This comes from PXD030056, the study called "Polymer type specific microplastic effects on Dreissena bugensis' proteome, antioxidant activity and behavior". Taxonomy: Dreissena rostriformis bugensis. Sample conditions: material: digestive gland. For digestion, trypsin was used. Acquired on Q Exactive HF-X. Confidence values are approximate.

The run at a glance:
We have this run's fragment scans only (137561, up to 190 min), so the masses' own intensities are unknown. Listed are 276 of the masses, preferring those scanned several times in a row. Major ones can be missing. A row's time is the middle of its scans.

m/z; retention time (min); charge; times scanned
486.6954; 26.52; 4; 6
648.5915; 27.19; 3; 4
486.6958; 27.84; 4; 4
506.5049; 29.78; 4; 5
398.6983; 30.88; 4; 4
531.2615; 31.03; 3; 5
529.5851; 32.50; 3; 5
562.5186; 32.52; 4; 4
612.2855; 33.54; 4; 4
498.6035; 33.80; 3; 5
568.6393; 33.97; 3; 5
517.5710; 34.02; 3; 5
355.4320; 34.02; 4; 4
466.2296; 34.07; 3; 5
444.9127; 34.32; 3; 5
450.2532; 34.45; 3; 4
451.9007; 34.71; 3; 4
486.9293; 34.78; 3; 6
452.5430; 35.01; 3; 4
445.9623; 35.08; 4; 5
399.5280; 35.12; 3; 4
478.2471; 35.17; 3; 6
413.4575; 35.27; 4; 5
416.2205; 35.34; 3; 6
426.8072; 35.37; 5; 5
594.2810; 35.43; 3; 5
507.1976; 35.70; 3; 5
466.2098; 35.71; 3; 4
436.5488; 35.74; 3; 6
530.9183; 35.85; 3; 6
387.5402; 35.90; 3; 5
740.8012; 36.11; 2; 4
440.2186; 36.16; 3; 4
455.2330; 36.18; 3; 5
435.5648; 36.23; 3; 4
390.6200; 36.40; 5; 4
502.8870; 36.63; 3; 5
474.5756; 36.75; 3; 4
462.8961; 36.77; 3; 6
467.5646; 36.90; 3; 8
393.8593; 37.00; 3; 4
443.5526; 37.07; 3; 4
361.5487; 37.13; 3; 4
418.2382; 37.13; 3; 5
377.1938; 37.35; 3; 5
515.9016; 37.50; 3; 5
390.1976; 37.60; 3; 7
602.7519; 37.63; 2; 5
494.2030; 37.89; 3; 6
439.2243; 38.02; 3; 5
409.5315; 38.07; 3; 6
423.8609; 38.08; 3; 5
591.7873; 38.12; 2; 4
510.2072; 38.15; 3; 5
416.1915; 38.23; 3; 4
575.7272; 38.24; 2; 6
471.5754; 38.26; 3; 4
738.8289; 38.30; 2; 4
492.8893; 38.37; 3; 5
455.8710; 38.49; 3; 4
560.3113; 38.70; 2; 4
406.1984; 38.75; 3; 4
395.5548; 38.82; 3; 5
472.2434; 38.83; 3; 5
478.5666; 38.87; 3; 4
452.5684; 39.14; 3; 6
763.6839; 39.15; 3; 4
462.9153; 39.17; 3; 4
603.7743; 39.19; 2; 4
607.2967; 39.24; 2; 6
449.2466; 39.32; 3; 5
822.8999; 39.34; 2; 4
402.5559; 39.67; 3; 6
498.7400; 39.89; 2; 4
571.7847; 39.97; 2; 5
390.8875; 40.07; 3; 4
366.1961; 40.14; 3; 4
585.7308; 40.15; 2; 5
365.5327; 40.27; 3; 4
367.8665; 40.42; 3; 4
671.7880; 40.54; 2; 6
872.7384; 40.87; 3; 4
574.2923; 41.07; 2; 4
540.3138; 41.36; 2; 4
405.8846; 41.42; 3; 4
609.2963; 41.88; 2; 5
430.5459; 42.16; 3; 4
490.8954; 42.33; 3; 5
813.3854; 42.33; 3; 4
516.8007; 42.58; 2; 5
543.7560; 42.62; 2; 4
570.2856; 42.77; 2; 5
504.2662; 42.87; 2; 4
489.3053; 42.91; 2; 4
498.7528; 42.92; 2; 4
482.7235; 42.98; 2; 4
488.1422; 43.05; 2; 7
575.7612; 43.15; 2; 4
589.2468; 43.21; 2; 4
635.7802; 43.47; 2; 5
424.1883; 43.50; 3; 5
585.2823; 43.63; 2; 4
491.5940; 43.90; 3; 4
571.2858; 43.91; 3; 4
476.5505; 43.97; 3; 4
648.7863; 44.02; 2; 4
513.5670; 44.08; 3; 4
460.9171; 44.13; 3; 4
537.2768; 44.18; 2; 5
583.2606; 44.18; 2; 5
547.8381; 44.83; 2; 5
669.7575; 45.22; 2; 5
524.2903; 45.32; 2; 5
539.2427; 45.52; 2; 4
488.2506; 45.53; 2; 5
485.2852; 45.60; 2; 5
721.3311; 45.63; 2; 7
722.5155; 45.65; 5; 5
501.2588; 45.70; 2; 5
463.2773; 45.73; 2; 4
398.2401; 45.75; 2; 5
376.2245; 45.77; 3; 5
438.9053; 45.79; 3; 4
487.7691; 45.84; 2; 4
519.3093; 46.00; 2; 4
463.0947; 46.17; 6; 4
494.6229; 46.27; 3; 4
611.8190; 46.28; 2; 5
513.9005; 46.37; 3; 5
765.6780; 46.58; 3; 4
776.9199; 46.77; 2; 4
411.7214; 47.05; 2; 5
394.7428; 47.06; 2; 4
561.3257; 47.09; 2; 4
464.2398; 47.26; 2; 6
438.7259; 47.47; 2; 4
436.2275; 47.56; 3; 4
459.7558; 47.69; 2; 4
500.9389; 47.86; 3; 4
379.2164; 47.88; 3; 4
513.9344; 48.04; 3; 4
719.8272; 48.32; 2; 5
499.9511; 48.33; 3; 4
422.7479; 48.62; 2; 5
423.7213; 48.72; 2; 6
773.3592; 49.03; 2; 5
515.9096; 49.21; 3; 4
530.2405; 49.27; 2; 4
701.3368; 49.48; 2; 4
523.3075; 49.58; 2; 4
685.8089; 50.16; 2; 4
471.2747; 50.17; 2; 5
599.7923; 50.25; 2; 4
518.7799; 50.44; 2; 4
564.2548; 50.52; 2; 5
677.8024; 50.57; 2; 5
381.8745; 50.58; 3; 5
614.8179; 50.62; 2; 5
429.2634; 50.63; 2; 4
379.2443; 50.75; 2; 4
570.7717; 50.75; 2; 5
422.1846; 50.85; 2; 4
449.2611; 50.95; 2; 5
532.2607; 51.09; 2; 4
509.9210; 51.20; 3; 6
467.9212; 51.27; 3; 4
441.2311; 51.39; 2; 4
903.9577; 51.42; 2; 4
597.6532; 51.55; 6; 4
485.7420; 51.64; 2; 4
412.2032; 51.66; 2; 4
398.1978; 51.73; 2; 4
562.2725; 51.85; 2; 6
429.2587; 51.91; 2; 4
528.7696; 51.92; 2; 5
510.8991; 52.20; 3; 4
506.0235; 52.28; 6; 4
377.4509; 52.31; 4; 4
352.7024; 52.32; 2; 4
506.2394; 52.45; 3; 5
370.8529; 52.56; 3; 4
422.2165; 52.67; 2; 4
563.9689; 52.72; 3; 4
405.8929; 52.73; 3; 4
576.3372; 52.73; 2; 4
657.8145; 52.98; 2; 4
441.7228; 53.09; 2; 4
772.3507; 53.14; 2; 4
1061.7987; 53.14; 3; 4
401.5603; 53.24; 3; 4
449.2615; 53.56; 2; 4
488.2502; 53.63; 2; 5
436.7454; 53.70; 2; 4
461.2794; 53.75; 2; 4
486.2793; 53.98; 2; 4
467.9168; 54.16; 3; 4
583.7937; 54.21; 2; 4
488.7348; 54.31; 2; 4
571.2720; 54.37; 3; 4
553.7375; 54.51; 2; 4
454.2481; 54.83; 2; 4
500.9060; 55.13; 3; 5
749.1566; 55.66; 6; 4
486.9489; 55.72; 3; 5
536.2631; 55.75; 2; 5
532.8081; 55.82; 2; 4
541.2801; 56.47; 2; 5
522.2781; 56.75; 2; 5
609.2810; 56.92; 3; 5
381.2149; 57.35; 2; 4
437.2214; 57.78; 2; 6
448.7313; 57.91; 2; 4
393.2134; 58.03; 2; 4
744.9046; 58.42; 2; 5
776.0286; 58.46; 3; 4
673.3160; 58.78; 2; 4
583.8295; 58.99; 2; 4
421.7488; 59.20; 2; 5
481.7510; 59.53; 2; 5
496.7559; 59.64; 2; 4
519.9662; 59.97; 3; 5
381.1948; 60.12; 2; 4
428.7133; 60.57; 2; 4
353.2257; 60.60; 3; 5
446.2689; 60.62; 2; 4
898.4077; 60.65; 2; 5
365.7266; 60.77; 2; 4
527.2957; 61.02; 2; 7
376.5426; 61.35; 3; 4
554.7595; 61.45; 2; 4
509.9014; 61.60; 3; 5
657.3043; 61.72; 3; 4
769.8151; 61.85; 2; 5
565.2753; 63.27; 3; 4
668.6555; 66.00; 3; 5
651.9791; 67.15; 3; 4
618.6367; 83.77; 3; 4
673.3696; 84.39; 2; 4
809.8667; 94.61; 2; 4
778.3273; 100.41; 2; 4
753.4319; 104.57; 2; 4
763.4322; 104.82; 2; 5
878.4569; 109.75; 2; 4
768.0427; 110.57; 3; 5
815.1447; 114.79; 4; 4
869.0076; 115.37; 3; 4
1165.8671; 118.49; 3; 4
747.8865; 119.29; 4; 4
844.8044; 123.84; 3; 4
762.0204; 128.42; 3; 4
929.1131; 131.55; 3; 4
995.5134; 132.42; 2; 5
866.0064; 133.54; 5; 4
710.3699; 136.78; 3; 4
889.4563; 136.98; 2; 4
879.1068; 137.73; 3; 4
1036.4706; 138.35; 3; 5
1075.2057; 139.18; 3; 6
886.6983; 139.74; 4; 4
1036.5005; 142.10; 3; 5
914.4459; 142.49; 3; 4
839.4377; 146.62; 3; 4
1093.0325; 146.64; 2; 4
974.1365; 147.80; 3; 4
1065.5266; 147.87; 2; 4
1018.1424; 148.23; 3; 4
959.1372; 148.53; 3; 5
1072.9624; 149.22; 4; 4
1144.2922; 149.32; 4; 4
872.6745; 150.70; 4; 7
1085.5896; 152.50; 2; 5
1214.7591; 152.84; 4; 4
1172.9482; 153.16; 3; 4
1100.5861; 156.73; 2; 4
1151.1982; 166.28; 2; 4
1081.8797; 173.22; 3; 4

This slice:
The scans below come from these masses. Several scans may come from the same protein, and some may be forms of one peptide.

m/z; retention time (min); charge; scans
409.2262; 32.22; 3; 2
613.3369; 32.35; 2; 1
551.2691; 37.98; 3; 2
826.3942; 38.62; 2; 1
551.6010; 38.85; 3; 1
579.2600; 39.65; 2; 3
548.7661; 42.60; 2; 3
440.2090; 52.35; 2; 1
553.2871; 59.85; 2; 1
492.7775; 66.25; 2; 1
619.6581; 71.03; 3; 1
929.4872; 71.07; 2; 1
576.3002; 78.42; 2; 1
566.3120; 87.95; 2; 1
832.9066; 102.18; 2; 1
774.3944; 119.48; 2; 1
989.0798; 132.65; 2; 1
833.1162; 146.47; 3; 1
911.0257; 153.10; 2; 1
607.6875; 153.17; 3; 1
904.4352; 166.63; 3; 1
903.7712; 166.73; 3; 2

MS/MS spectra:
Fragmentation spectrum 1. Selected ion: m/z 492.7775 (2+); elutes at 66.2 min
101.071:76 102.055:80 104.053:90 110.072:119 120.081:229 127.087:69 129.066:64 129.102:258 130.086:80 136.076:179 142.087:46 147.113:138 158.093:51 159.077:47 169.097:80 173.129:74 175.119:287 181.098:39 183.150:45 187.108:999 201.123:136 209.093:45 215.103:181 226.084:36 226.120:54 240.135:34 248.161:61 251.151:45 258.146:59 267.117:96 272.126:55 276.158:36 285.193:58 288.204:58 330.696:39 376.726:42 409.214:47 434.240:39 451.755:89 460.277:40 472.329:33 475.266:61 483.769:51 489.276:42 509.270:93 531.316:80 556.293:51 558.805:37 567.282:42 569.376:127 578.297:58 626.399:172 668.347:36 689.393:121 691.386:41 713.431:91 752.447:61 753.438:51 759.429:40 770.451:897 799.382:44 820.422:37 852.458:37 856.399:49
What each peak is: 175.119 (y(1) +R), 288.204 (y(2) +I), 472.329 (y(4) +AI), 569.376 (y(5) +P), 285.193 (y(5)²⁺), 626.399 (y(6) +G), 713.431 (y(7) +S), 770.451 (y(8) +G), 215.103 (b(2) +DV), 272.126 (b(3) +G), 158.093 (y(1)-NH3), 752.447 (y(8)-H2O), 376.726 (y(8)-H2O²⁺), 187.108 (a(2)), 483.769 (prec-H2O²⁺), 169.097 (internal-PA), 226.120 (internal-GPA)
Hits:
- DVGSGPAIIR	almost certain, 99%
Source protein: Basement membrane-specific heparan sulfate proteoglycan core protein (DPMN_129146, A0A9D4H579, Dreissena polymorpha)

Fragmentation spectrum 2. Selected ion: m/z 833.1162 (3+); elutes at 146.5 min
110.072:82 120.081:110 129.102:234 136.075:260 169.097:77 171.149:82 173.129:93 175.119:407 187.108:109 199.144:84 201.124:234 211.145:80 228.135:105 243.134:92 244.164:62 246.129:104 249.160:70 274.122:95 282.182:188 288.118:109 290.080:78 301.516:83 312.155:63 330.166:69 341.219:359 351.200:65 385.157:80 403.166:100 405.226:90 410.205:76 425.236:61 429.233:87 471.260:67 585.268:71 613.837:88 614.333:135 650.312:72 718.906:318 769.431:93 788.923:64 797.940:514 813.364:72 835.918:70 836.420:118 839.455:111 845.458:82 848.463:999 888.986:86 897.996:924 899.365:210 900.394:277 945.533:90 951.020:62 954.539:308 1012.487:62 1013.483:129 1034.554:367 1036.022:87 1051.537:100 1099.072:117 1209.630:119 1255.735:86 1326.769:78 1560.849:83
What each peak is: 175.119 (y(1) +R), 613.837 (y(10)²⁺), 718.906 (y(12)²⁺ +PL), 769.431 (y(13)²⁺ +T), 797.940 (y(14)²⁺ +G), 848.463 (y(15)²⁺ +T), 897.996 (y(16)²⁺ +V), 954.539 (y(17)²⁺ +I), 1034.554 (y(18)²⁺ +C[Carbamidomethyl]), 1099.072 (y(19)²⁺ +E), 187.108 (b(2) +VS), 429.233 (b(4) +LE), 1209.630 (y(10)-NH3), 839.455 (y(15)-H2O²⁺), 888.986 (y(16)-H2O²⁺), 945.533 (y(17)-H2O²⁺), 169.097 (b(2)-H2O), 282.182 (b(3)-H2O), 173.129 (internal-SL-CO), 201.124 (internal-SL), 211.145 (internal-PL), 243.134 (internal-LE), 246.129 (internal-C[Carbamidomethyl]I-CO), 274.122 (internal-C[Carbamidomethyl]I), 290.080 (internal-EC[Carbamidomethyl]), 312.155 (internal-SLE-H2O), 330.166 (internal-SLE), 385.157 (internal-LEC[Carbamidomethyl]-H2O), 403.166 (internal-LEC[Carbamidomethyl]), 614.333 (y(10)²⁺+i)
Hits:
- VSLEC[Carbamidomethyl]IVTGTPLPVITWSRPDR isolated at M+1	almost certain, 99%
Source protein: Basement membrane-specific heparan sulfate proteoglycan core protein (DPMN_129146, A0A9D4H579, Dreissena polymorpha)

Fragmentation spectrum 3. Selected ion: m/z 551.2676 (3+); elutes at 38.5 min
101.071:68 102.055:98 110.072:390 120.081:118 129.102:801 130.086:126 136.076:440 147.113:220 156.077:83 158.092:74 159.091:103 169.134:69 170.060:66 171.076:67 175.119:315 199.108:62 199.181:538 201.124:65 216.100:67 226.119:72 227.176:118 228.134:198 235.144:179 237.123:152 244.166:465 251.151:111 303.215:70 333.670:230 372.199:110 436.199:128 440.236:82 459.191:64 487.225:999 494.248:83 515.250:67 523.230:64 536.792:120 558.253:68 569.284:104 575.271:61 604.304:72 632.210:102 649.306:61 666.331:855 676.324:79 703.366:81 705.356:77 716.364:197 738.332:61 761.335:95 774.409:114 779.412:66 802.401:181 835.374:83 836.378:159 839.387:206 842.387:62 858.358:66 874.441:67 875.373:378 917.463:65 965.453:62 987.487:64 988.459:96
What each peak is: 175.119 (y(1) +R), 440.236 (y(3) +QH), 569.284 (y(4) +E), 666.331 (y(5) +P), 333.670 (y(5)²⁺), 779.412 (y(6) +L), 158.092 (y(1)-NH3), 649.306 (y(5)-NH3), 101.071 (immonium Q), 102.055 (immonium E), 110.072 (immonium H), 159.091 (immonium W)
Hits:
- WEKEGDQLPEQHR	highly likely, 90%
Source protein: Basement membrane-specific heparan sulfate proteoglycan core protein (DPMN_129146, A0A9D4H579, Dreissena polymorpha)
Looks chimeric with: IINADTDDPK, 2+, precursor 551.27. Ions: 147.113 (y(1)), 227.176 (b(2)), 244.166 (y(2)), 575.271 (y(5)), 761.335 (y(7)), 875.373 (y(8)), 988.459 (y(9))

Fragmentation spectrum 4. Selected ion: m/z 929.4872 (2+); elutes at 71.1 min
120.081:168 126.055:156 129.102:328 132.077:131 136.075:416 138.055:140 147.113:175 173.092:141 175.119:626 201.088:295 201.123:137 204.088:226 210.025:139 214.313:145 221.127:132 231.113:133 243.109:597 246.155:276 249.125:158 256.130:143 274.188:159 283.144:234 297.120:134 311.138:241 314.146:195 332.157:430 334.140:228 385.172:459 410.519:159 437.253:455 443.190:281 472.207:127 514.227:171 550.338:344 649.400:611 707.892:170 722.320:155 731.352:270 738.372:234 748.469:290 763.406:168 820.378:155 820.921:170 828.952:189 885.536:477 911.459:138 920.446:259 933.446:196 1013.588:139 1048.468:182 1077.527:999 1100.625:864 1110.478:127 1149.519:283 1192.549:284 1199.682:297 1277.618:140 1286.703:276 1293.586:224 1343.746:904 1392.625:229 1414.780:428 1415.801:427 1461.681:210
What each peak is: 175.119 (y(1) +R), 274.188 (y(2) +V), 437.253 (y(3) +Y), 550.338 (y(4) +L), 649.400 (y(5) +V), 748.469 (y(6) +V), 885.536 (y(7) +H), 1013.588 (y(8) +Q), 1100.625 (y(9) +S), 1199.682 (y(10) +V), 1286.703 (y(11) +S), 1343.746 (y(12) +G), 1414.780 (y(13) +A), 707.892 (y(13)²⁺), 828.952 (y(15)²⁺ +NQ), 201.088 (b(2) +AE), 443.190 (b(4) +NQ), 514.227 (b(5) +A), 763.406 (y(14)-NH3²⁺), 297.120 (b(3)-H2O), 173.092 (a(2)), 243.109 (internal-NQ), 314.146 (internal-NQA), 136.075 (immonium Y)
Hits:
- AENQAGSVSQHVVLYVR isolated at M+1	almost certain, 99%
Source protein: Basement membrane-specific heparan sulfate proteoglycan core protein (DPMN_129146, A0A9D4H579, Dreissena polymorpha)

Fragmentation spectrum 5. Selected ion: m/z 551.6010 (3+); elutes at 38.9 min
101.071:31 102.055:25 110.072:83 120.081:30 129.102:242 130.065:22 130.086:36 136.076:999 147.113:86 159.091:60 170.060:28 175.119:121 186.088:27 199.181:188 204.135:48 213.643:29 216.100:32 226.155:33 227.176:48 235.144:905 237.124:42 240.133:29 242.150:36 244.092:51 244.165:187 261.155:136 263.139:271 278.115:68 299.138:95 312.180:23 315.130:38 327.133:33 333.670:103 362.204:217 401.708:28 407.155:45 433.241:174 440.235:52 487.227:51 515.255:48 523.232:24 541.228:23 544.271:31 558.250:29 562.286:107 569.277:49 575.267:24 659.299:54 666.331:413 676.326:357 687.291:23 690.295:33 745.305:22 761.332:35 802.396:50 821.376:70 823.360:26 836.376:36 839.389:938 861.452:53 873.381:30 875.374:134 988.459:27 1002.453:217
What each peak is: 175.119 (y(1) +R), 312.180 (y(2) +H), 440.235 (y(3) +Q), 569.277 (y(4) +E), 666.331 (y(5) +P), 333.670 (y(5)²⁺), 745.305 (b(6)), 873.381 (b(7) +Q), 101.071 (immonium Q), 102.055 (immonium E), 110.072 (immonium H), 159.091 (immonium W)
Hits:
- WEKEGDQLPEQHR isolated at M+1	highly likely, 90%
Source protein: Basement membrane-specific heparan sulfate proteoglycan core protein (DPMN_129146, A0A9D4H579, Dreissena polymorpha)

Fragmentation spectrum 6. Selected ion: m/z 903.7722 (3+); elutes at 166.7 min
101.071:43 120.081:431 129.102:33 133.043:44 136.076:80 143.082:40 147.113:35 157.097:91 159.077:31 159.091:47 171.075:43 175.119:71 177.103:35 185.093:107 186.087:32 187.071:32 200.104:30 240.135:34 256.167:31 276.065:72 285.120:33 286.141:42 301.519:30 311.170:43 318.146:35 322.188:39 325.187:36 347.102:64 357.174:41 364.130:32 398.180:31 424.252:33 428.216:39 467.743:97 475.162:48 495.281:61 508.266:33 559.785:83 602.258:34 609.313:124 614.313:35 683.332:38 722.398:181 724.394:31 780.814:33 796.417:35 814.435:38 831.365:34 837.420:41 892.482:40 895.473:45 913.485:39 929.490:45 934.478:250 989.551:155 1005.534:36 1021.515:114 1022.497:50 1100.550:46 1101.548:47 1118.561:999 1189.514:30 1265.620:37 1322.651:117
What each peak is: 175.119 (y(1) +R), 322.188 (y(2) +F), 508.266 (y(3) +W), 609.313 (y(4) +T), 722.398 (y(5) +I), 837.420 (y(6) +D), 934.478 (y(7) +P), 467.743 (y(7)²⁺), 1021.515 (y(8) +S), 1118.561 (y(9) +P), 559.785 (y(9)²⁺), 1265.620 (y(10) +F), 1322.651 (y(11) +G), 143.082 (b(2) +AA), 256.167 (b(3) +L), 428.216 (b(5) +GD), 614.313 (b(7) +SV), 814.435 (b(9) +SL), 1100.550 (y(9)-H2O), 1101.548 (y(9)-NH3), 683.332 (b(8)-H2O), 796.417 (b(9)-H2O), 157.097 (internal-PS-CO), 159.077 (internal-DA-CO), 185.093 (internal-PS), 186.087 (internal-QG), 187.071 (internal-DA), 200.104 (internal-AQ), 276.065 (internal-C[Carbamidomethyl]D), 286.141 (internal-LGD), 347.102 (internal-C[Carbamidomethyl]DA), 357.174 (internal-ALGD), 475.162 (internal-C[Carbamidomethyl]DAQ), 101.071 (immonium Q), 120.081 (immonium F), 133.043 (immonium C(cam)), 159.091 (immonium W)
Hits:
- AALGDSVSLVC[Carbamidomethyl]DAQGFPSPDITWFR	almost certain, 99%
Source protein: Basement membrane-specific heparan sulfate proteoglycan core protein (DPMN_129146, A0A9D4H579, Dreissena polymorpha)

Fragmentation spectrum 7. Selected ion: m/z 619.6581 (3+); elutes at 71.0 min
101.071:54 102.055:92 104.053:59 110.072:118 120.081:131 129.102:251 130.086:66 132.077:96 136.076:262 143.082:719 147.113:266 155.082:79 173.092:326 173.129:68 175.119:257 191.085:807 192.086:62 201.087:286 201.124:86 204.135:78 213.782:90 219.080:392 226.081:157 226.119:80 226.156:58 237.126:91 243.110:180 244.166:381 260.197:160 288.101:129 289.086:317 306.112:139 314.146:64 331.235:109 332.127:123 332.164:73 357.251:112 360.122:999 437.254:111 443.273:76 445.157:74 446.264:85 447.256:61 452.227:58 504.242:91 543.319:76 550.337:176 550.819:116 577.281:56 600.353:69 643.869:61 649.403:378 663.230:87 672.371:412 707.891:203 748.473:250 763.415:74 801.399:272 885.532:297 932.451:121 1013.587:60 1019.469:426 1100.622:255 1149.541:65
What each peak is: 175.119 (y(1) +R), 437.254 (y(3) +YV), 550.337 (y(4) +L), 649.403 (y(5) +V), 748.473 (y(6) +V), 885.532 (y(7) +H), 443.273 (y(7)²⁺), 1013.587 (y(8) +Q), 1100.622 (y(9) +S), 550.819 (y(9)²⁺), 600.353 (y(10)²⁺ +V), 643.869 (y(11)²⁺ +S), 672.371 (y(12)²⁺ +G), 707.891 (y(13)²⁺ +A), 201.087 (b(2) +AE), 763.415 (y(14)-NH3²⁺), 173.092 (a(2)), 314.146 (internal-NQA), 452.227 (internal-VSQH), 101.071 (immonium Q), 102.055 (immonium E), 110.072 (immonium H), 136.076 (immonium Y)
Hits:
- AENQAGSVSQHVVLYVR	almost certain, 99%
Source protein: Basement membrane-specific heparan sulfate proteoglycan core protein (DPMN_129146, A0A9D4H579, Dreissena polymorpha)
Looks chimeric with: SMSMEEADLPK, 2+, precursor 619.28. Ions: 147.113 (y(1)), 219.080 (b(2)), 244.166 (y(2)), 306.112 (b(3)), 357.251 (y(3)), 801.399 (y(7)), 1019.469 (y(9))

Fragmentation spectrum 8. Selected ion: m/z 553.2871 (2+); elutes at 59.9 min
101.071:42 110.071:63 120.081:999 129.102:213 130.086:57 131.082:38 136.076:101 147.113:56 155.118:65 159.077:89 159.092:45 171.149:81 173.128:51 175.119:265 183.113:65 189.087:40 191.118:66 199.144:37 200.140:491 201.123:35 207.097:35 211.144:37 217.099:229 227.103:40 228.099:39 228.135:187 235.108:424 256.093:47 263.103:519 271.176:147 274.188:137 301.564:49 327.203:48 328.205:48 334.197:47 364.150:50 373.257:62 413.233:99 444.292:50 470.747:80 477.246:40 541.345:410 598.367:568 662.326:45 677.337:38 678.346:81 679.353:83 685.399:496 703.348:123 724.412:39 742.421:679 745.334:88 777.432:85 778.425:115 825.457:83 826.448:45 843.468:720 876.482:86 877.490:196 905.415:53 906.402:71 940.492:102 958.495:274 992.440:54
What each peak is: 175.119 (y(1) +R), 274.188 (y(2) +V), 373.257 (y(3) +V), 444.292 (y(4) +A), 541.345 (y(5) +P), 271.176 (y(5)²⁺), 598.367 (y(6) +G), 685.399 (y(7) +S), 742.421 (y(8) +G), 843.468 (y(9) +T), 958.495 (y(10) +D), 263.103 (b(2) +FD), 364.150 (b(3) +T), 334.197 (y(7)-H2O²⁺), 724.412 (y(8)-H2O), 825.457 (y(9)-H2O), 826.448 (y(9)-NH3), 413.233 (y(9)-H2O²⁺), 940.492 (y(10)-H2O), 470.747 (y(10)-H2O²⁺), 235.108 (a(2)), 131.082 (internal-TG-CO), 159.077 (internal-TG), 171.149 (internal-VV-CO), 199.144 (internal-VV), 120.081 (immonium F)
Hits:
- FDTGSGPAVVR	almost certain, 99%
Source protein: Basement membrane-specific heparan sulfate proteoglycan core protein (DPMN_129146, A0A9D4H579, Dreissena polymorpha)

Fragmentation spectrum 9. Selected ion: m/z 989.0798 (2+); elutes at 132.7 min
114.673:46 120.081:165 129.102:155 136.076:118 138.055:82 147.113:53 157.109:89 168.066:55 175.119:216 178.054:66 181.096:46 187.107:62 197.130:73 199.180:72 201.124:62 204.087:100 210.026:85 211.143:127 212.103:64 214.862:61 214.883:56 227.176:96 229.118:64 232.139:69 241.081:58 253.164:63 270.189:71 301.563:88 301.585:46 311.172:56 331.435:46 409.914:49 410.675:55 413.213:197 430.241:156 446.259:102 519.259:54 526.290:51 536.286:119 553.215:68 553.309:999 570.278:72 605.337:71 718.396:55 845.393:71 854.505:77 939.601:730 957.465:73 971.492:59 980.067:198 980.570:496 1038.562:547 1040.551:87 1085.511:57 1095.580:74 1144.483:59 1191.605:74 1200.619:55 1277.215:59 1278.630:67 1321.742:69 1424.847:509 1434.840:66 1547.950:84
What each peak is: none made
Hits: none found

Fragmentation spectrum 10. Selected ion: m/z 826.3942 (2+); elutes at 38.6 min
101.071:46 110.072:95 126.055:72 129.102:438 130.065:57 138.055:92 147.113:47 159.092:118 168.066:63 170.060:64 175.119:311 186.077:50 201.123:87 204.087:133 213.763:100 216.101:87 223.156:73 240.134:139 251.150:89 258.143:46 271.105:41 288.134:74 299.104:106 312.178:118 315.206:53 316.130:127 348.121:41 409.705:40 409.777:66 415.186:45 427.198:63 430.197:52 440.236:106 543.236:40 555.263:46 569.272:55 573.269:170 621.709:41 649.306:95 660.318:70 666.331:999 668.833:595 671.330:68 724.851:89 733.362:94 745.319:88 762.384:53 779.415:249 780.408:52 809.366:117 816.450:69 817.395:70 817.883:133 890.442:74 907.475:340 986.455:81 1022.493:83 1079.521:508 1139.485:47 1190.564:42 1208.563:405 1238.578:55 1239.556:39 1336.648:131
The same neutral mass as scan 3, in a different charge state and at about the same time. Shared peaks include scan 3's y(1), y(3), y(4), y(5) and y(6).
What each peak is: 175.119 (y(1) +R), 312.178 (y(2) +H), 440.236 (y(3) +Q), 569.272 (y(4) +E), 666.331 (y(5) +P), 779.415 (y(6) +L), 907.475 (y(7) +Q), 1022.493 (y(8) +D), 1079.521 (y(9) +G), 1208.563 (y(10) +E), 1336.648 (y(11) +K), 668.833 (y(11)²⁺), 733.362 (y(12)²⁺ +E), 316.130 (b(2) +WE), 573.269 (b(4) +KE), 745.319 (b(6) +GD), 986.455 (b(8) +QL), 649.306 (y(5)-NH3), 762.384 (y(6)-NH3), 890.442 (y(7)-NH3), 1190.564 (y(10)-H2O), 660.318 (y(11)-NH3²⁺), 427.198 (b(3)-NH3), 288.134 (a(2)), 817.395 (prec-H2O²⁺), 817.883 (prec-NH3²⁺), 240.134 (internal-EK-H2O), 258.143 (internal-EK), 101.071 (immonium Q), 110.072 (immonium H), 159.092 (immonium W)
Hits:
- WEKEGDQLPEQHR	almost certain, 99%
Source protein: Basement membrane-specific heparan sulfate proteoglycan core protein (DPMN_129146, A0A9D4H579, Dreissena polymorpha)

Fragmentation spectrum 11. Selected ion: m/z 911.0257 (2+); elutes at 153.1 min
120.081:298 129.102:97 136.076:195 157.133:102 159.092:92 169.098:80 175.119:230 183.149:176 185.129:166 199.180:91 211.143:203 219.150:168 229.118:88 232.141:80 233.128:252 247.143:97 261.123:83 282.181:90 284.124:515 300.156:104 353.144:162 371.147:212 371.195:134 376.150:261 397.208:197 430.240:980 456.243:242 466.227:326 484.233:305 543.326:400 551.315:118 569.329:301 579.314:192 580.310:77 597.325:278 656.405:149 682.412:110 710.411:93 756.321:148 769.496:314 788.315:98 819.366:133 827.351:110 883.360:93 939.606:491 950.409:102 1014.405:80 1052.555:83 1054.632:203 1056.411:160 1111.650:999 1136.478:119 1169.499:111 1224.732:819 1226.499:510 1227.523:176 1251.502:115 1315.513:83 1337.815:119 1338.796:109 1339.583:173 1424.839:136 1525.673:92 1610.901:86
What each peak is: none made
Hits: unidentified

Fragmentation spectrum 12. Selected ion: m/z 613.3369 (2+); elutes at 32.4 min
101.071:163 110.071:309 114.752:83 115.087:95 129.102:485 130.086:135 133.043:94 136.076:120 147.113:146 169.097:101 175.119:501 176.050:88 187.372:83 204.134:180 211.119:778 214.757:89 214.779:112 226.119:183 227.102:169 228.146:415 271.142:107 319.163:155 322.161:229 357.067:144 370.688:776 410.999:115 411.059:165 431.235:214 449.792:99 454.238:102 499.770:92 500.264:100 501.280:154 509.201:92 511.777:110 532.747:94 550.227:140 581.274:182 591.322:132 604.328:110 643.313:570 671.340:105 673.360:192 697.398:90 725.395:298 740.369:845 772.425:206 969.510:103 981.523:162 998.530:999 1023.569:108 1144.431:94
What each peak is: 175.119 (y(1) +R), 501.280 (y(5)), 673.360 (y(7) +TA), 772.425 (y(8) +V), 998.530 (y(10) +PE), 499.770 (y(10)²⁺), 228.146 (b(2) +AR), 454.238 (b(4) +PE), 725.395 (b(7) +VTA), 211.119 (b(2)-NH3), 319.163 (b(6)-NH3²⁺), 697.398 (a(7)), 604.328 (prec-H2O²⁺)
Hits:
- ARPEVTAPASAR	highly likely, 90%
Source protein: Basement membrane-specific heparan sulfate proteoglycan core protein (DPMN_129146, A0A9D4H579, Dreissena polymorpha)

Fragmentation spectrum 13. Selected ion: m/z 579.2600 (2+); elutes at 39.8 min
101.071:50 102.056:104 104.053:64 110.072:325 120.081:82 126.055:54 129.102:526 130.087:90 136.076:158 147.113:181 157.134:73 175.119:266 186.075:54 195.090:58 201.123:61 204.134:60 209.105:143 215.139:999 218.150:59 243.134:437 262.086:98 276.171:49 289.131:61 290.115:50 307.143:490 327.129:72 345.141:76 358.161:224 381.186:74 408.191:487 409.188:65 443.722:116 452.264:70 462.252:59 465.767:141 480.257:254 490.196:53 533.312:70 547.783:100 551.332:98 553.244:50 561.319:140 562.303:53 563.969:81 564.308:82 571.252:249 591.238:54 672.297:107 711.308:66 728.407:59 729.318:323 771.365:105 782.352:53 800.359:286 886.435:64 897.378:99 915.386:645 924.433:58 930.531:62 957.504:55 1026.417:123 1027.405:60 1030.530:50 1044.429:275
What each peak is: 147.113 (y(1) +K), 307.143 (y(2) +C[Carbamidomethyl]), 408.191 (y(3) +T), 571.252 (y(4) +Y), 672.297 (y(5) +T), 729.318 (y(6) +G), 800.359 (y(7) +A), 915.386 (y(8) +D), 1044.429 (y(9) +E), 243.134 (b(2) +IE), 358.161 (b(3) +D), 129.102 (y(1)-H2O), 130.087 (y(1)-NH3), 289.131 (y(2)-H2O), 290.115 (y(2)-NH3), 553.244 (y(4)-H2O), 711.308 (y(6)-H2O), 782.352 (y(7)-H2O), 897.378 (y(8)-H2O), 1026.417 (y(9)-H2O), 1027.405 (y(9)-NH3), 215.139 (a(2)), 262.086 (internal-TC[Carbamidomethyl]), 345.141 (internal-DAGT), 102.056 (immonium E), 136.076 (immonium Y)
Hits:
- IEDAGTYTC[Carbamidomethyl]K	almost certain, 99%
Source protein: Basement membrane-specific heparan sulfate proteoglycan core protein (DPMN_129146, A0A9D4H579, Dreissena polymorpha)

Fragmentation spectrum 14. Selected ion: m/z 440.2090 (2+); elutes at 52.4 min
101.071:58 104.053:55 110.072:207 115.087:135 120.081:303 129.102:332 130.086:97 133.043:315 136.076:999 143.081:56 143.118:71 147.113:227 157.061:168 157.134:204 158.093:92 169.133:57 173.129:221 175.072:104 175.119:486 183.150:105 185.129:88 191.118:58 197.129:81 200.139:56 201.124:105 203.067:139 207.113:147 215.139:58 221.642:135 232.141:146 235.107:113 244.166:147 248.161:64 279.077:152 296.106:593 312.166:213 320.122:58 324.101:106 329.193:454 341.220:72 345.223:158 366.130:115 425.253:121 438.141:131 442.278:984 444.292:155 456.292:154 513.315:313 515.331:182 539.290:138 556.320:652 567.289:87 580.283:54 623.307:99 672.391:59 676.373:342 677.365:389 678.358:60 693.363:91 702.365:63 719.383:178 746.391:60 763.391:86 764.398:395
What each peak is: 175.119 (y(1) +R), 232.141 (y(2) +G), 329.193 (y(3) +P), 442.278 (y(4) +L), 221.642 (y(4)²⁺), 556.320 (y(5) +N), 719.383 (y(6) +Y), 324.101 (b(2) +C[Carbamidomethyl]Y), 438.141 (b(3) +N), 158.093 (y(1)-NH3), 312.166 (y(3)-NH3), 425.253 (y(4)-NH3), 539.290 (y(5)-NH3), 133.043 (a(1)), 296.106 (a(2)), 136.076 (immonium Y)
Hits:
- C[Carbamidomethyl]YNLPGR	almost certain, 99%
Source protein: Basement membrane-specific heparan sulfate proteoglycan core protein (DPMN_129146, A0A9D4H579, Dreissena polymorpha)

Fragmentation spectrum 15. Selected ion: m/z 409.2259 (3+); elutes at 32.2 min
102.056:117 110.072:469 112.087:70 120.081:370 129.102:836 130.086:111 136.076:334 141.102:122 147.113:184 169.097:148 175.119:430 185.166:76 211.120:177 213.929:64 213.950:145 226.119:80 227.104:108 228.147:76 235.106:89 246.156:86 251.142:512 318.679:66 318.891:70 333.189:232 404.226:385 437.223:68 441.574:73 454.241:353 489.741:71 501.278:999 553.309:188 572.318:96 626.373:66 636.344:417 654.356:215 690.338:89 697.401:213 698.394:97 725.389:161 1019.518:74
The same neutral mass as scan 12, in a different charge state and at about the same time. Recurring here: scan 12's b(2), b(4), b(7), y(1) and y(5).
What each peak is: 175.119 (y(1) +R), 246.156 (y(2) +A), 333.189 (y(3) +S), 404.226 (y(4) +A), 501.278 (y(5) +P), 251.142 (y(5)²⁺), 572.318 (y(6) +A), 228.147 (b(2) +AR), 454.241 (b(4) +PE), 553.309 (b(5) +V), 654.356 (b(6) +T), 725.389 (b(7) +A), 211.120 (b(2)-NH3), 636.344 (b(6)-H2O), 318.679 (b(6)-H2O²⁺), 697.401 (a(7)), 141.102 (internal-AP-CO), 169.097 (internal-AP), 227.104 (internal-PE), 102.056 (immonium E), 112.087 (immonium R-NH3)
Hits:
- ARPEVTAPASAR	almost certain, 99%
Source protein: Basement membrane-specific heparan sulfate proteoglycan core protein (DPMN_129146, A0A9D4H579, Dreissena polymorpha)

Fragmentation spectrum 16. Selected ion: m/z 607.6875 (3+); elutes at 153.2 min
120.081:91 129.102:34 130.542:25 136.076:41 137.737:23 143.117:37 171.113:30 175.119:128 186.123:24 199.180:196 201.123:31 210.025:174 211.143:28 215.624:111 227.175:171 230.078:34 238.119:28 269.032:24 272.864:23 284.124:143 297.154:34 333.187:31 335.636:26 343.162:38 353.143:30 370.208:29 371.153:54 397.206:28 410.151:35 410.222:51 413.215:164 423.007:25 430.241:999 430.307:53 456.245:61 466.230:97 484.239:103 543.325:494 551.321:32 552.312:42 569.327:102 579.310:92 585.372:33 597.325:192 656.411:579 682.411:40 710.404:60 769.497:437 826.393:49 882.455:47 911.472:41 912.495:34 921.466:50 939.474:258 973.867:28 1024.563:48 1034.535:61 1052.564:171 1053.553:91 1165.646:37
What each peak is: none made
Hits: no peptide assigned

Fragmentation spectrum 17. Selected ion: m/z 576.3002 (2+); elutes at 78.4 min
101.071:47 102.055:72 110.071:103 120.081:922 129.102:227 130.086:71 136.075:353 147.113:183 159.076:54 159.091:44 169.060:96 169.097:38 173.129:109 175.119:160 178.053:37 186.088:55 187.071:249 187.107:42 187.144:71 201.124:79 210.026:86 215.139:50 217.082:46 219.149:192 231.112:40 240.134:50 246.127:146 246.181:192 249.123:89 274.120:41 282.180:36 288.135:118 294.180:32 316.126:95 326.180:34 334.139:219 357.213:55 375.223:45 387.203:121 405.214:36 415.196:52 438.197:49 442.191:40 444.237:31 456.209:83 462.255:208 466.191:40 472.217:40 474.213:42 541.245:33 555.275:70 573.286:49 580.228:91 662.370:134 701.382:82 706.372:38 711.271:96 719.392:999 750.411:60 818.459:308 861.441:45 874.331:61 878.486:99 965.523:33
What each peak is: 147.113 (y(1) +K), 246.181 (y(2) +V), 375.223 (y(3) +E), 462.255 (y(4) +S), 662.370 (y(6) +SI), 719.392 (y(7) +G), 818.459 (y(8) +V), 965.523 (y(9) +F), 187.071 (b(2) +EG), 334.139 (b(3) +F), 129.102 (y(1)-H2O), 130.086 (y(1)-NH3), 357.213 (y(3)-H2O), 701.382 (y(7)-H2O), 169.060 (b(2)-H2O), 316.126 (b(3)-H2O), 415.196 (b(4)-H2O), 472.217 (b(5)-H2O), 102.055 (a(1)), 159.076 (a(2)), 173.129 (internal-SI-CO), 201.124 (internal-SI), 217.082 (internal-SE), 120.081 (immonium F)
Hits:
- EGFVGSISEVK	almost certain, 99%
Source protein: Basement membrane-specific heparan sulfate proteoglycan core protein (DPMN_129146, A0A9D4H579, Dreissena polymorpha)
Looks chimeric with: EFYMNMC[Carbamidomethyl]R, 2+, precursor 575.73. Ions: 175.119 (y(1)), 466.191 (y(3)), 580.228 (y(4)), 711.271 (y(5)), 874.331 (y(6))

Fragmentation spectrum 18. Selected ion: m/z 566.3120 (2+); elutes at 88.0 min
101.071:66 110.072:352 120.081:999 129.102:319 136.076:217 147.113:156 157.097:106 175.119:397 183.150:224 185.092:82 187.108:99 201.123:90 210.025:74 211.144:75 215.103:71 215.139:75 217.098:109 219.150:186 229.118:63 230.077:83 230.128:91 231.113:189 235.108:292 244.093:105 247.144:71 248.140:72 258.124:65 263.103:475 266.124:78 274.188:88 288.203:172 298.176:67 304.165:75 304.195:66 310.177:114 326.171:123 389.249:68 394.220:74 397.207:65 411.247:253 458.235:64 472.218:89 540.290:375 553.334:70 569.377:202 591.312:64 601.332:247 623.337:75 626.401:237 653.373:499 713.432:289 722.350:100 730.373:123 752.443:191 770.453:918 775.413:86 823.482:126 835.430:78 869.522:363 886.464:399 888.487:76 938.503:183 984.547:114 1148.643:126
Against scan 1, the neutral mass is about 147.07 Da heavier. Recurring here: scan 1's y(1), y(2), y(5), y(6), y(7) and y(8).
What each peak is: 175.119 (y(1) +R), 288.203 (y(2) +I), 569.377 (y(5) +PAI), 626.401 (y(6) +G), 713.432 (y(7) +S), 770.453 (y(8) +G), 869.522 (y(9) +V), 984.547 (y(10) +D), 263.103 (b(2) +FD), 752.443 (y(8)-H2O), 235.108 (a(2)), 129.102 (internal-VG-CO), 157.097 (internal-VG), 187.108 (internal-DV-CO), 215.103 (internal-DV), 120.081 (immonium F)
Hits:
- FDVGSGPAIIR	almost certain, 99%
Source protein: Basement membrane-specific heparan sulfate proteoglycan core protein (DPMN_129146, A0A9D4H579, Dreissena polymorpha)
Looks chimeric with: QFVDSFHQKPIDAVIEHVR, 4+, precursor 567.05. Ions: 274.188 (y(2)), 411.247 (y(3)), 540.290 (y(4)), 653.373 (y(5)), 823.482 (y(7)), 938.503 (y(8)), 1148.643 (y(10))

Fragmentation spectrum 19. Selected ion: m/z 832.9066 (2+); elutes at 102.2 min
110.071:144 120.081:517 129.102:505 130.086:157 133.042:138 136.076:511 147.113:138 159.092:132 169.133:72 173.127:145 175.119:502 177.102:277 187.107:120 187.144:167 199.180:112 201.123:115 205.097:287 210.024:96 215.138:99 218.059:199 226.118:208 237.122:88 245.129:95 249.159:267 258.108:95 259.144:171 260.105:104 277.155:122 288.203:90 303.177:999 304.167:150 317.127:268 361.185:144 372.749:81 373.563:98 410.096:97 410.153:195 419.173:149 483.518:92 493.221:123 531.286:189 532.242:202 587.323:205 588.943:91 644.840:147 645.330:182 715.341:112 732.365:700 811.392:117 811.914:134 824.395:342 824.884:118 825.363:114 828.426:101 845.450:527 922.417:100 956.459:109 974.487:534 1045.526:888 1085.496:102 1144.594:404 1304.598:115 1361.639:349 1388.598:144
What each peak is: 175.119 (y(1) +R), 303.177 (y(2) +Q), 532.242 (y(4) +ND), 645.330 (y(5) +I), 732.365 (y(6) +S), 845.450 (y(7) +L), 974.487 (y(8) +E), 1045.526 (y(9) +A), 1144.594 (y(10) +V), 1361.639 (y(12) +GC[Carbamidomethyl]), 205.097 (b(2) +GF), 304.167 (b(3) +V), 361.185 (b(4) +G), 715.341 (y(6)-NH3), 828.426 (y(7)-NH3), 177.102 (a(2)), 824.395 (prec-NH3²⁺), 173.127 (internal-LS-CO), 201.123 (internal-LS), 218.059 (internal-GC[Carbamidomethyl]), 260.105 (internal-C[Carbamidomethyl]V), 317.127 (internal-VGC[Carbamidomethyl]), 120.081 (immonium F), 133.042 (immonium C(cam))
Hits:
- GFVGC[Carbamidomethyl]VAELSINDQR	almost certain, 99%
Source protein: Basement membrane-specific heparan sulfate proteoglycan core protein (DPMN_129146, A0A9D4H579, Dreissena polymorpha)

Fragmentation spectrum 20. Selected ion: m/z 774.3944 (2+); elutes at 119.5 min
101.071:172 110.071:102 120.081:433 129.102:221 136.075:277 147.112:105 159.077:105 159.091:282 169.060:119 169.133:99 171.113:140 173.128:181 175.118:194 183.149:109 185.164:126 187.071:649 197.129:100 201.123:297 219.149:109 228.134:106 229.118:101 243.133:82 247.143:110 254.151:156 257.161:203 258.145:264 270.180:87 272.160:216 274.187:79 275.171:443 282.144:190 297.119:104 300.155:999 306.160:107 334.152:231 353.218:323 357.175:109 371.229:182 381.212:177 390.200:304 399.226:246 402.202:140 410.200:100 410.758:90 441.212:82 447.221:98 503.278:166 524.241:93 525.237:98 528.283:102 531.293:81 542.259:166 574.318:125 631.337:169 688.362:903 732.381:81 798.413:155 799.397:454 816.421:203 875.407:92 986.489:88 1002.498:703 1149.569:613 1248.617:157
What each peak is: none made
Hits: none found

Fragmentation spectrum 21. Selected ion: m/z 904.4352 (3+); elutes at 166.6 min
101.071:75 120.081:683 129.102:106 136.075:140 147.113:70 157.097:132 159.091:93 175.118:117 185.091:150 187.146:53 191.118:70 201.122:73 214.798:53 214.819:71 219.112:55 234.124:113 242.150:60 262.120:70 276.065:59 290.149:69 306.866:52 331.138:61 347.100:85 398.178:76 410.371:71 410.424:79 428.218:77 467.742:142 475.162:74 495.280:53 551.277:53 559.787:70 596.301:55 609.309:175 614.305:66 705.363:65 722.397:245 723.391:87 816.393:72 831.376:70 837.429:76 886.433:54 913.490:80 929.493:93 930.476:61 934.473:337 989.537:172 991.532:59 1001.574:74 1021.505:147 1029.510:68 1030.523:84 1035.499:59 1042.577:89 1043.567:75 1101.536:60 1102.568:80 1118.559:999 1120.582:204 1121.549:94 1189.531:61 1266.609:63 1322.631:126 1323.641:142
What each peak is: 175.118 (y(1) +R), 609.309 (y(4) +TWF), 722.397 (y(5) +I), 837.429 (y(6) +D), 934.473 (y(7) +P), 467.742 (y(7)²⁺), 1021.505 (y(8) +S), 1118.559 (y(9) +P), 559.787 (y(9)²⁺), 1322.631 (y(11) +GF), 428.218 (b(5)), 614.305 (b(7) +SV), 913.490 (b(10) +SLV), 705.363 (y(5)-NH3), 1101.536 (y(9)-NH3), 551.277 (y(9)-NH3²⁺), 596.301 (b(7)-H2O), 157.097 (internal-PS-CO), 185.091 (internal-PS), 201.122 (internal-SL), 242.150 (internal-ALG), 276.065 (internal-C[Carbamidomethyl]D), 347.100 (internal-C[Carbamidomethyl]DA), 120.081 (immonium F), 159.091 (immonium W), 1323.641 (y(11)+i)
Hits:
- AALGDSVSLVC[Carbamidomethyl]DAQ[Deamidated]GFPSPDITWFR isolated at M+1	about even, 55%
- AALGDSVSLVC[Carbamidomethyl]DAQGFPSPDITWFR isolated at M+2	less likely, 35%
Deamidation and a 13C precursor both add about 1 Da.
Source protein: Basement membrane-specific heparan sulfate proteoglycan core protein (DPMN_129146, A0A9D4H579, Dreissena polymorpha)

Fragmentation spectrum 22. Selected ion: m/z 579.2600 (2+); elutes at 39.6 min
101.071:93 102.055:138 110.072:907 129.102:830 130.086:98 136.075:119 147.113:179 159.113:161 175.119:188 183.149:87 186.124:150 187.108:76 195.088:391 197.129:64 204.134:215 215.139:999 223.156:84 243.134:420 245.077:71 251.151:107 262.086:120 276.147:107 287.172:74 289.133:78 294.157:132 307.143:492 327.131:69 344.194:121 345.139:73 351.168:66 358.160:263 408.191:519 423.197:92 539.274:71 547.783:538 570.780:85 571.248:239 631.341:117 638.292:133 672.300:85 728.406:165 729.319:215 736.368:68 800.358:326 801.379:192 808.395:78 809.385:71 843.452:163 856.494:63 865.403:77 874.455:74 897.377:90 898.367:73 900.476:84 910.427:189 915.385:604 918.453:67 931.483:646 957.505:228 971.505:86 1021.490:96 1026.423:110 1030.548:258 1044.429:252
Same precursor as scan 13 and at about the same time. Shared peaks include that scan's y(2), y(3), y(4), y(5), y(6), y(7), y(8) and y(9).
What each peak is: 147.113 (y(1) +K), 307.143 (y(2) +C[Carbamidomethyl]), 408.191 (y(3) +T), 571.248 (y(4) +Y), 672.300 (y(5) +T), 729.319 (y(6) +G), 800.358 (y(7) +A), 915.385 (y(8) +D), 1044.429 (y(9) +E), 243.134 (b(2) +IE), 358.160 (b(3) +D), 129.102 (y(1)-H2O), 130.086 (y(1)-NH3), 289.133 (y(2)-H2O), 897.377 (y(8)-H2O), 898.367 (y(8)-NH3), 1026.423 (y(9)-H2O), 215.139 (a(2)), 345.139 (internal-DAGT), 102.055 (immonium E), 136.075 (immonium Y)
Hits:
- IEDAGTYTC[Carbamidomethyl]K	almost certain, 99%
Source protein: Basement membrane-specific heparan sulfate proteoglycan core protein (DPMN_129146, A0A9D4H579, Dreissena polymorpha)
Looks chimeric with: HGVETNLGM[Oxidation]GK, 2+, precursor 579.78. Ions: 195.088 (b(2)), 204.134 (y(2)), 294.157 (b(3)), 351.168 (y(3)), 423.197 (b(4)), 736.368 (y(7)), 808.395 (b(8)), 865.403 (y(8)), 1021.490 (y(10))

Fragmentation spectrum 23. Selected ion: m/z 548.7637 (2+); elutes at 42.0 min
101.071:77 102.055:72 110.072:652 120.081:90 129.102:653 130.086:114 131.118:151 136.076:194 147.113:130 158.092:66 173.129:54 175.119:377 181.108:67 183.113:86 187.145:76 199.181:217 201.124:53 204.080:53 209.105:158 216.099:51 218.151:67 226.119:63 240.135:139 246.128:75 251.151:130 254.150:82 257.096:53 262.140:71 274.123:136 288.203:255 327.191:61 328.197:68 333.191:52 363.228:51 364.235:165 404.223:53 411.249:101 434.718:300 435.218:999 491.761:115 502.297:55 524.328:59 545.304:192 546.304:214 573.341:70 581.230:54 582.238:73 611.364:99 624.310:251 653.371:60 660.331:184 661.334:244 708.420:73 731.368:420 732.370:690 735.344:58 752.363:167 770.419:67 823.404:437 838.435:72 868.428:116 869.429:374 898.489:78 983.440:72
What each peak is: 175.119 (y(1) +R), 404.223 (y(4) +TGA), 624.310 (y(6) +GY), 752.363 (y(7) +Q), 823.404 (y(8) +A), 983.440 (y(9) +C[Carbamidomethyl]), 274.123 (b(2) +LC[Carbamidomethyl]), 158.092 (y(1)-NH3), 735.344 (y(7)-NH3), 246.128 (a(2)), 101.071 (immonium Q), 136.076 (immonium Y)
Hits:
- LC[Carbamidomethyl]AQGYTGAR	almost certain, 99%
Source protein: Basement membrane-specific heparan sulfate proteoglycan core protein (DPMN_129146, A0A9D4H579, Dreissena polymorpha)

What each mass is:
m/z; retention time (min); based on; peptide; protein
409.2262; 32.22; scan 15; ARPEVTAPASAR; Basement membrane-specific heparan sulfate proteoglycan core protein (A0A9D4H579)
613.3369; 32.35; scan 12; ARPEVTAPASAR; Basement membrane-specific heparan sulfate proteoglycan core protein (A0A9D4H579)
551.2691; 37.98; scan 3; WEKEGDQLPEQHR; Basement membrane-specific heparan sulfate proteoglycan core protein (A0A9D4H579)
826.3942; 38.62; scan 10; WEKEGDQLPEQHR; Basement membrane-specific heparan sulfate proteoglycan core protein (A0A9D4H579)
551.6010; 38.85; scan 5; WEKEGDQLPEQHR isolated at M+1; Basement membrane-specific heparan sulfate proteoglycan core protein (A0A9D4H579)
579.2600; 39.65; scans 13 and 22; IEDAGTYTC[Carbamidomethyl]K; Basement membrane-specific heparan sulfate proteoglycan core protein (A0A9D4H579)
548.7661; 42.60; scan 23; LC[Carbamidomethyl]AQGYTGAR; Basement membrane-specific heparan sulfate proteoglycan core protein (A0A9D4H579)
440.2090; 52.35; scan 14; C[Carbamidomethyl]YNLPGR; Basement membrane-specific heparan sulfate proteoglycan core protein (A0A9D4H579)
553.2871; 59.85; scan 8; FDTGSGPAVVR; Basement membrane-specific heparan sulfate proteoglycan core protein (A0A9D4H579)
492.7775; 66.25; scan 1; DVGSGPAIIR; Basement membrane-specific heparan sulfate proteoglycan core protein (A0A9D4H579)
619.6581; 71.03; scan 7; AENQAGSVSQHVVLYVR; Basement membrane-specific heparan sulfate proteoglycan core protein (A0A9D4H579)
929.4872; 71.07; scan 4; AENQAGSVSQHVVLYVR isolated at M+1; Basement membrane-specific heparan sulfate proteoglycan core protein (A0A9D4H579)
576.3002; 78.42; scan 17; EGFVGSISEVK; Basement membrane-specific heparan sulfate proteoglycan core protein (A0A9D4H579)
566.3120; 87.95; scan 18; FDVGSGPAIIR; Basement membrane-specific heparan sulfate proteoglycan core protein (A0A9D4H579)
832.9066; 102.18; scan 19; GFVGC[Carbamidomethyl]VAELSINDQR; Basement membrane-specific heparan sulfate proteoglycan core protein (A0A9D4H579)
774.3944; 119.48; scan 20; not assigned; -
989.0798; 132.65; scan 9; not assigned; -
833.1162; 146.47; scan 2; VSLEC[Carbamidomethyl]IVTGTPLPVITWSRPDR isolated at M+1; Basement membrane-specific heparan sulfate proteoglycan core protein (A0A9D4H579)
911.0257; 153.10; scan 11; not assigned; -
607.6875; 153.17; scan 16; not assigned; -
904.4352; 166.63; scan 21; AALGDSVSLVC[Carbamidomethyl]DAQ[Deamidated]GFPSPDITWFR isolated at M+1 (uncertain); Basement membrane-specific heparan sulfate proteoglycan core protein (A0A9D4H579)
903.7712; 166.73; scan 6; AALGDSVSLVC[Carbamidomethyl]DAQGFPSPDITWFR; Basement membrane-specific heparan sulfate proteoglycan core protein (A0A9D4H579)

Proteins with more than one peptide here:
- Scans 1, 2, 3, 4, 5, 6, 7, 8, 10, 12, 13, 14, 15, 17, 18, 19, 21, 22 and 23: 13 peptides of Basement membrane-specific heparan sulfate proteoglycan core protein (DPMN_129146, A0A9D4H579, Dreissena polymorpha). These scans cover residues 739-751, 813-834, 854-917, 1035-1045, 1113-1123, 1170-1179, 1198-1204, 1292-1302 and 1376-1390 of its 1672 residues.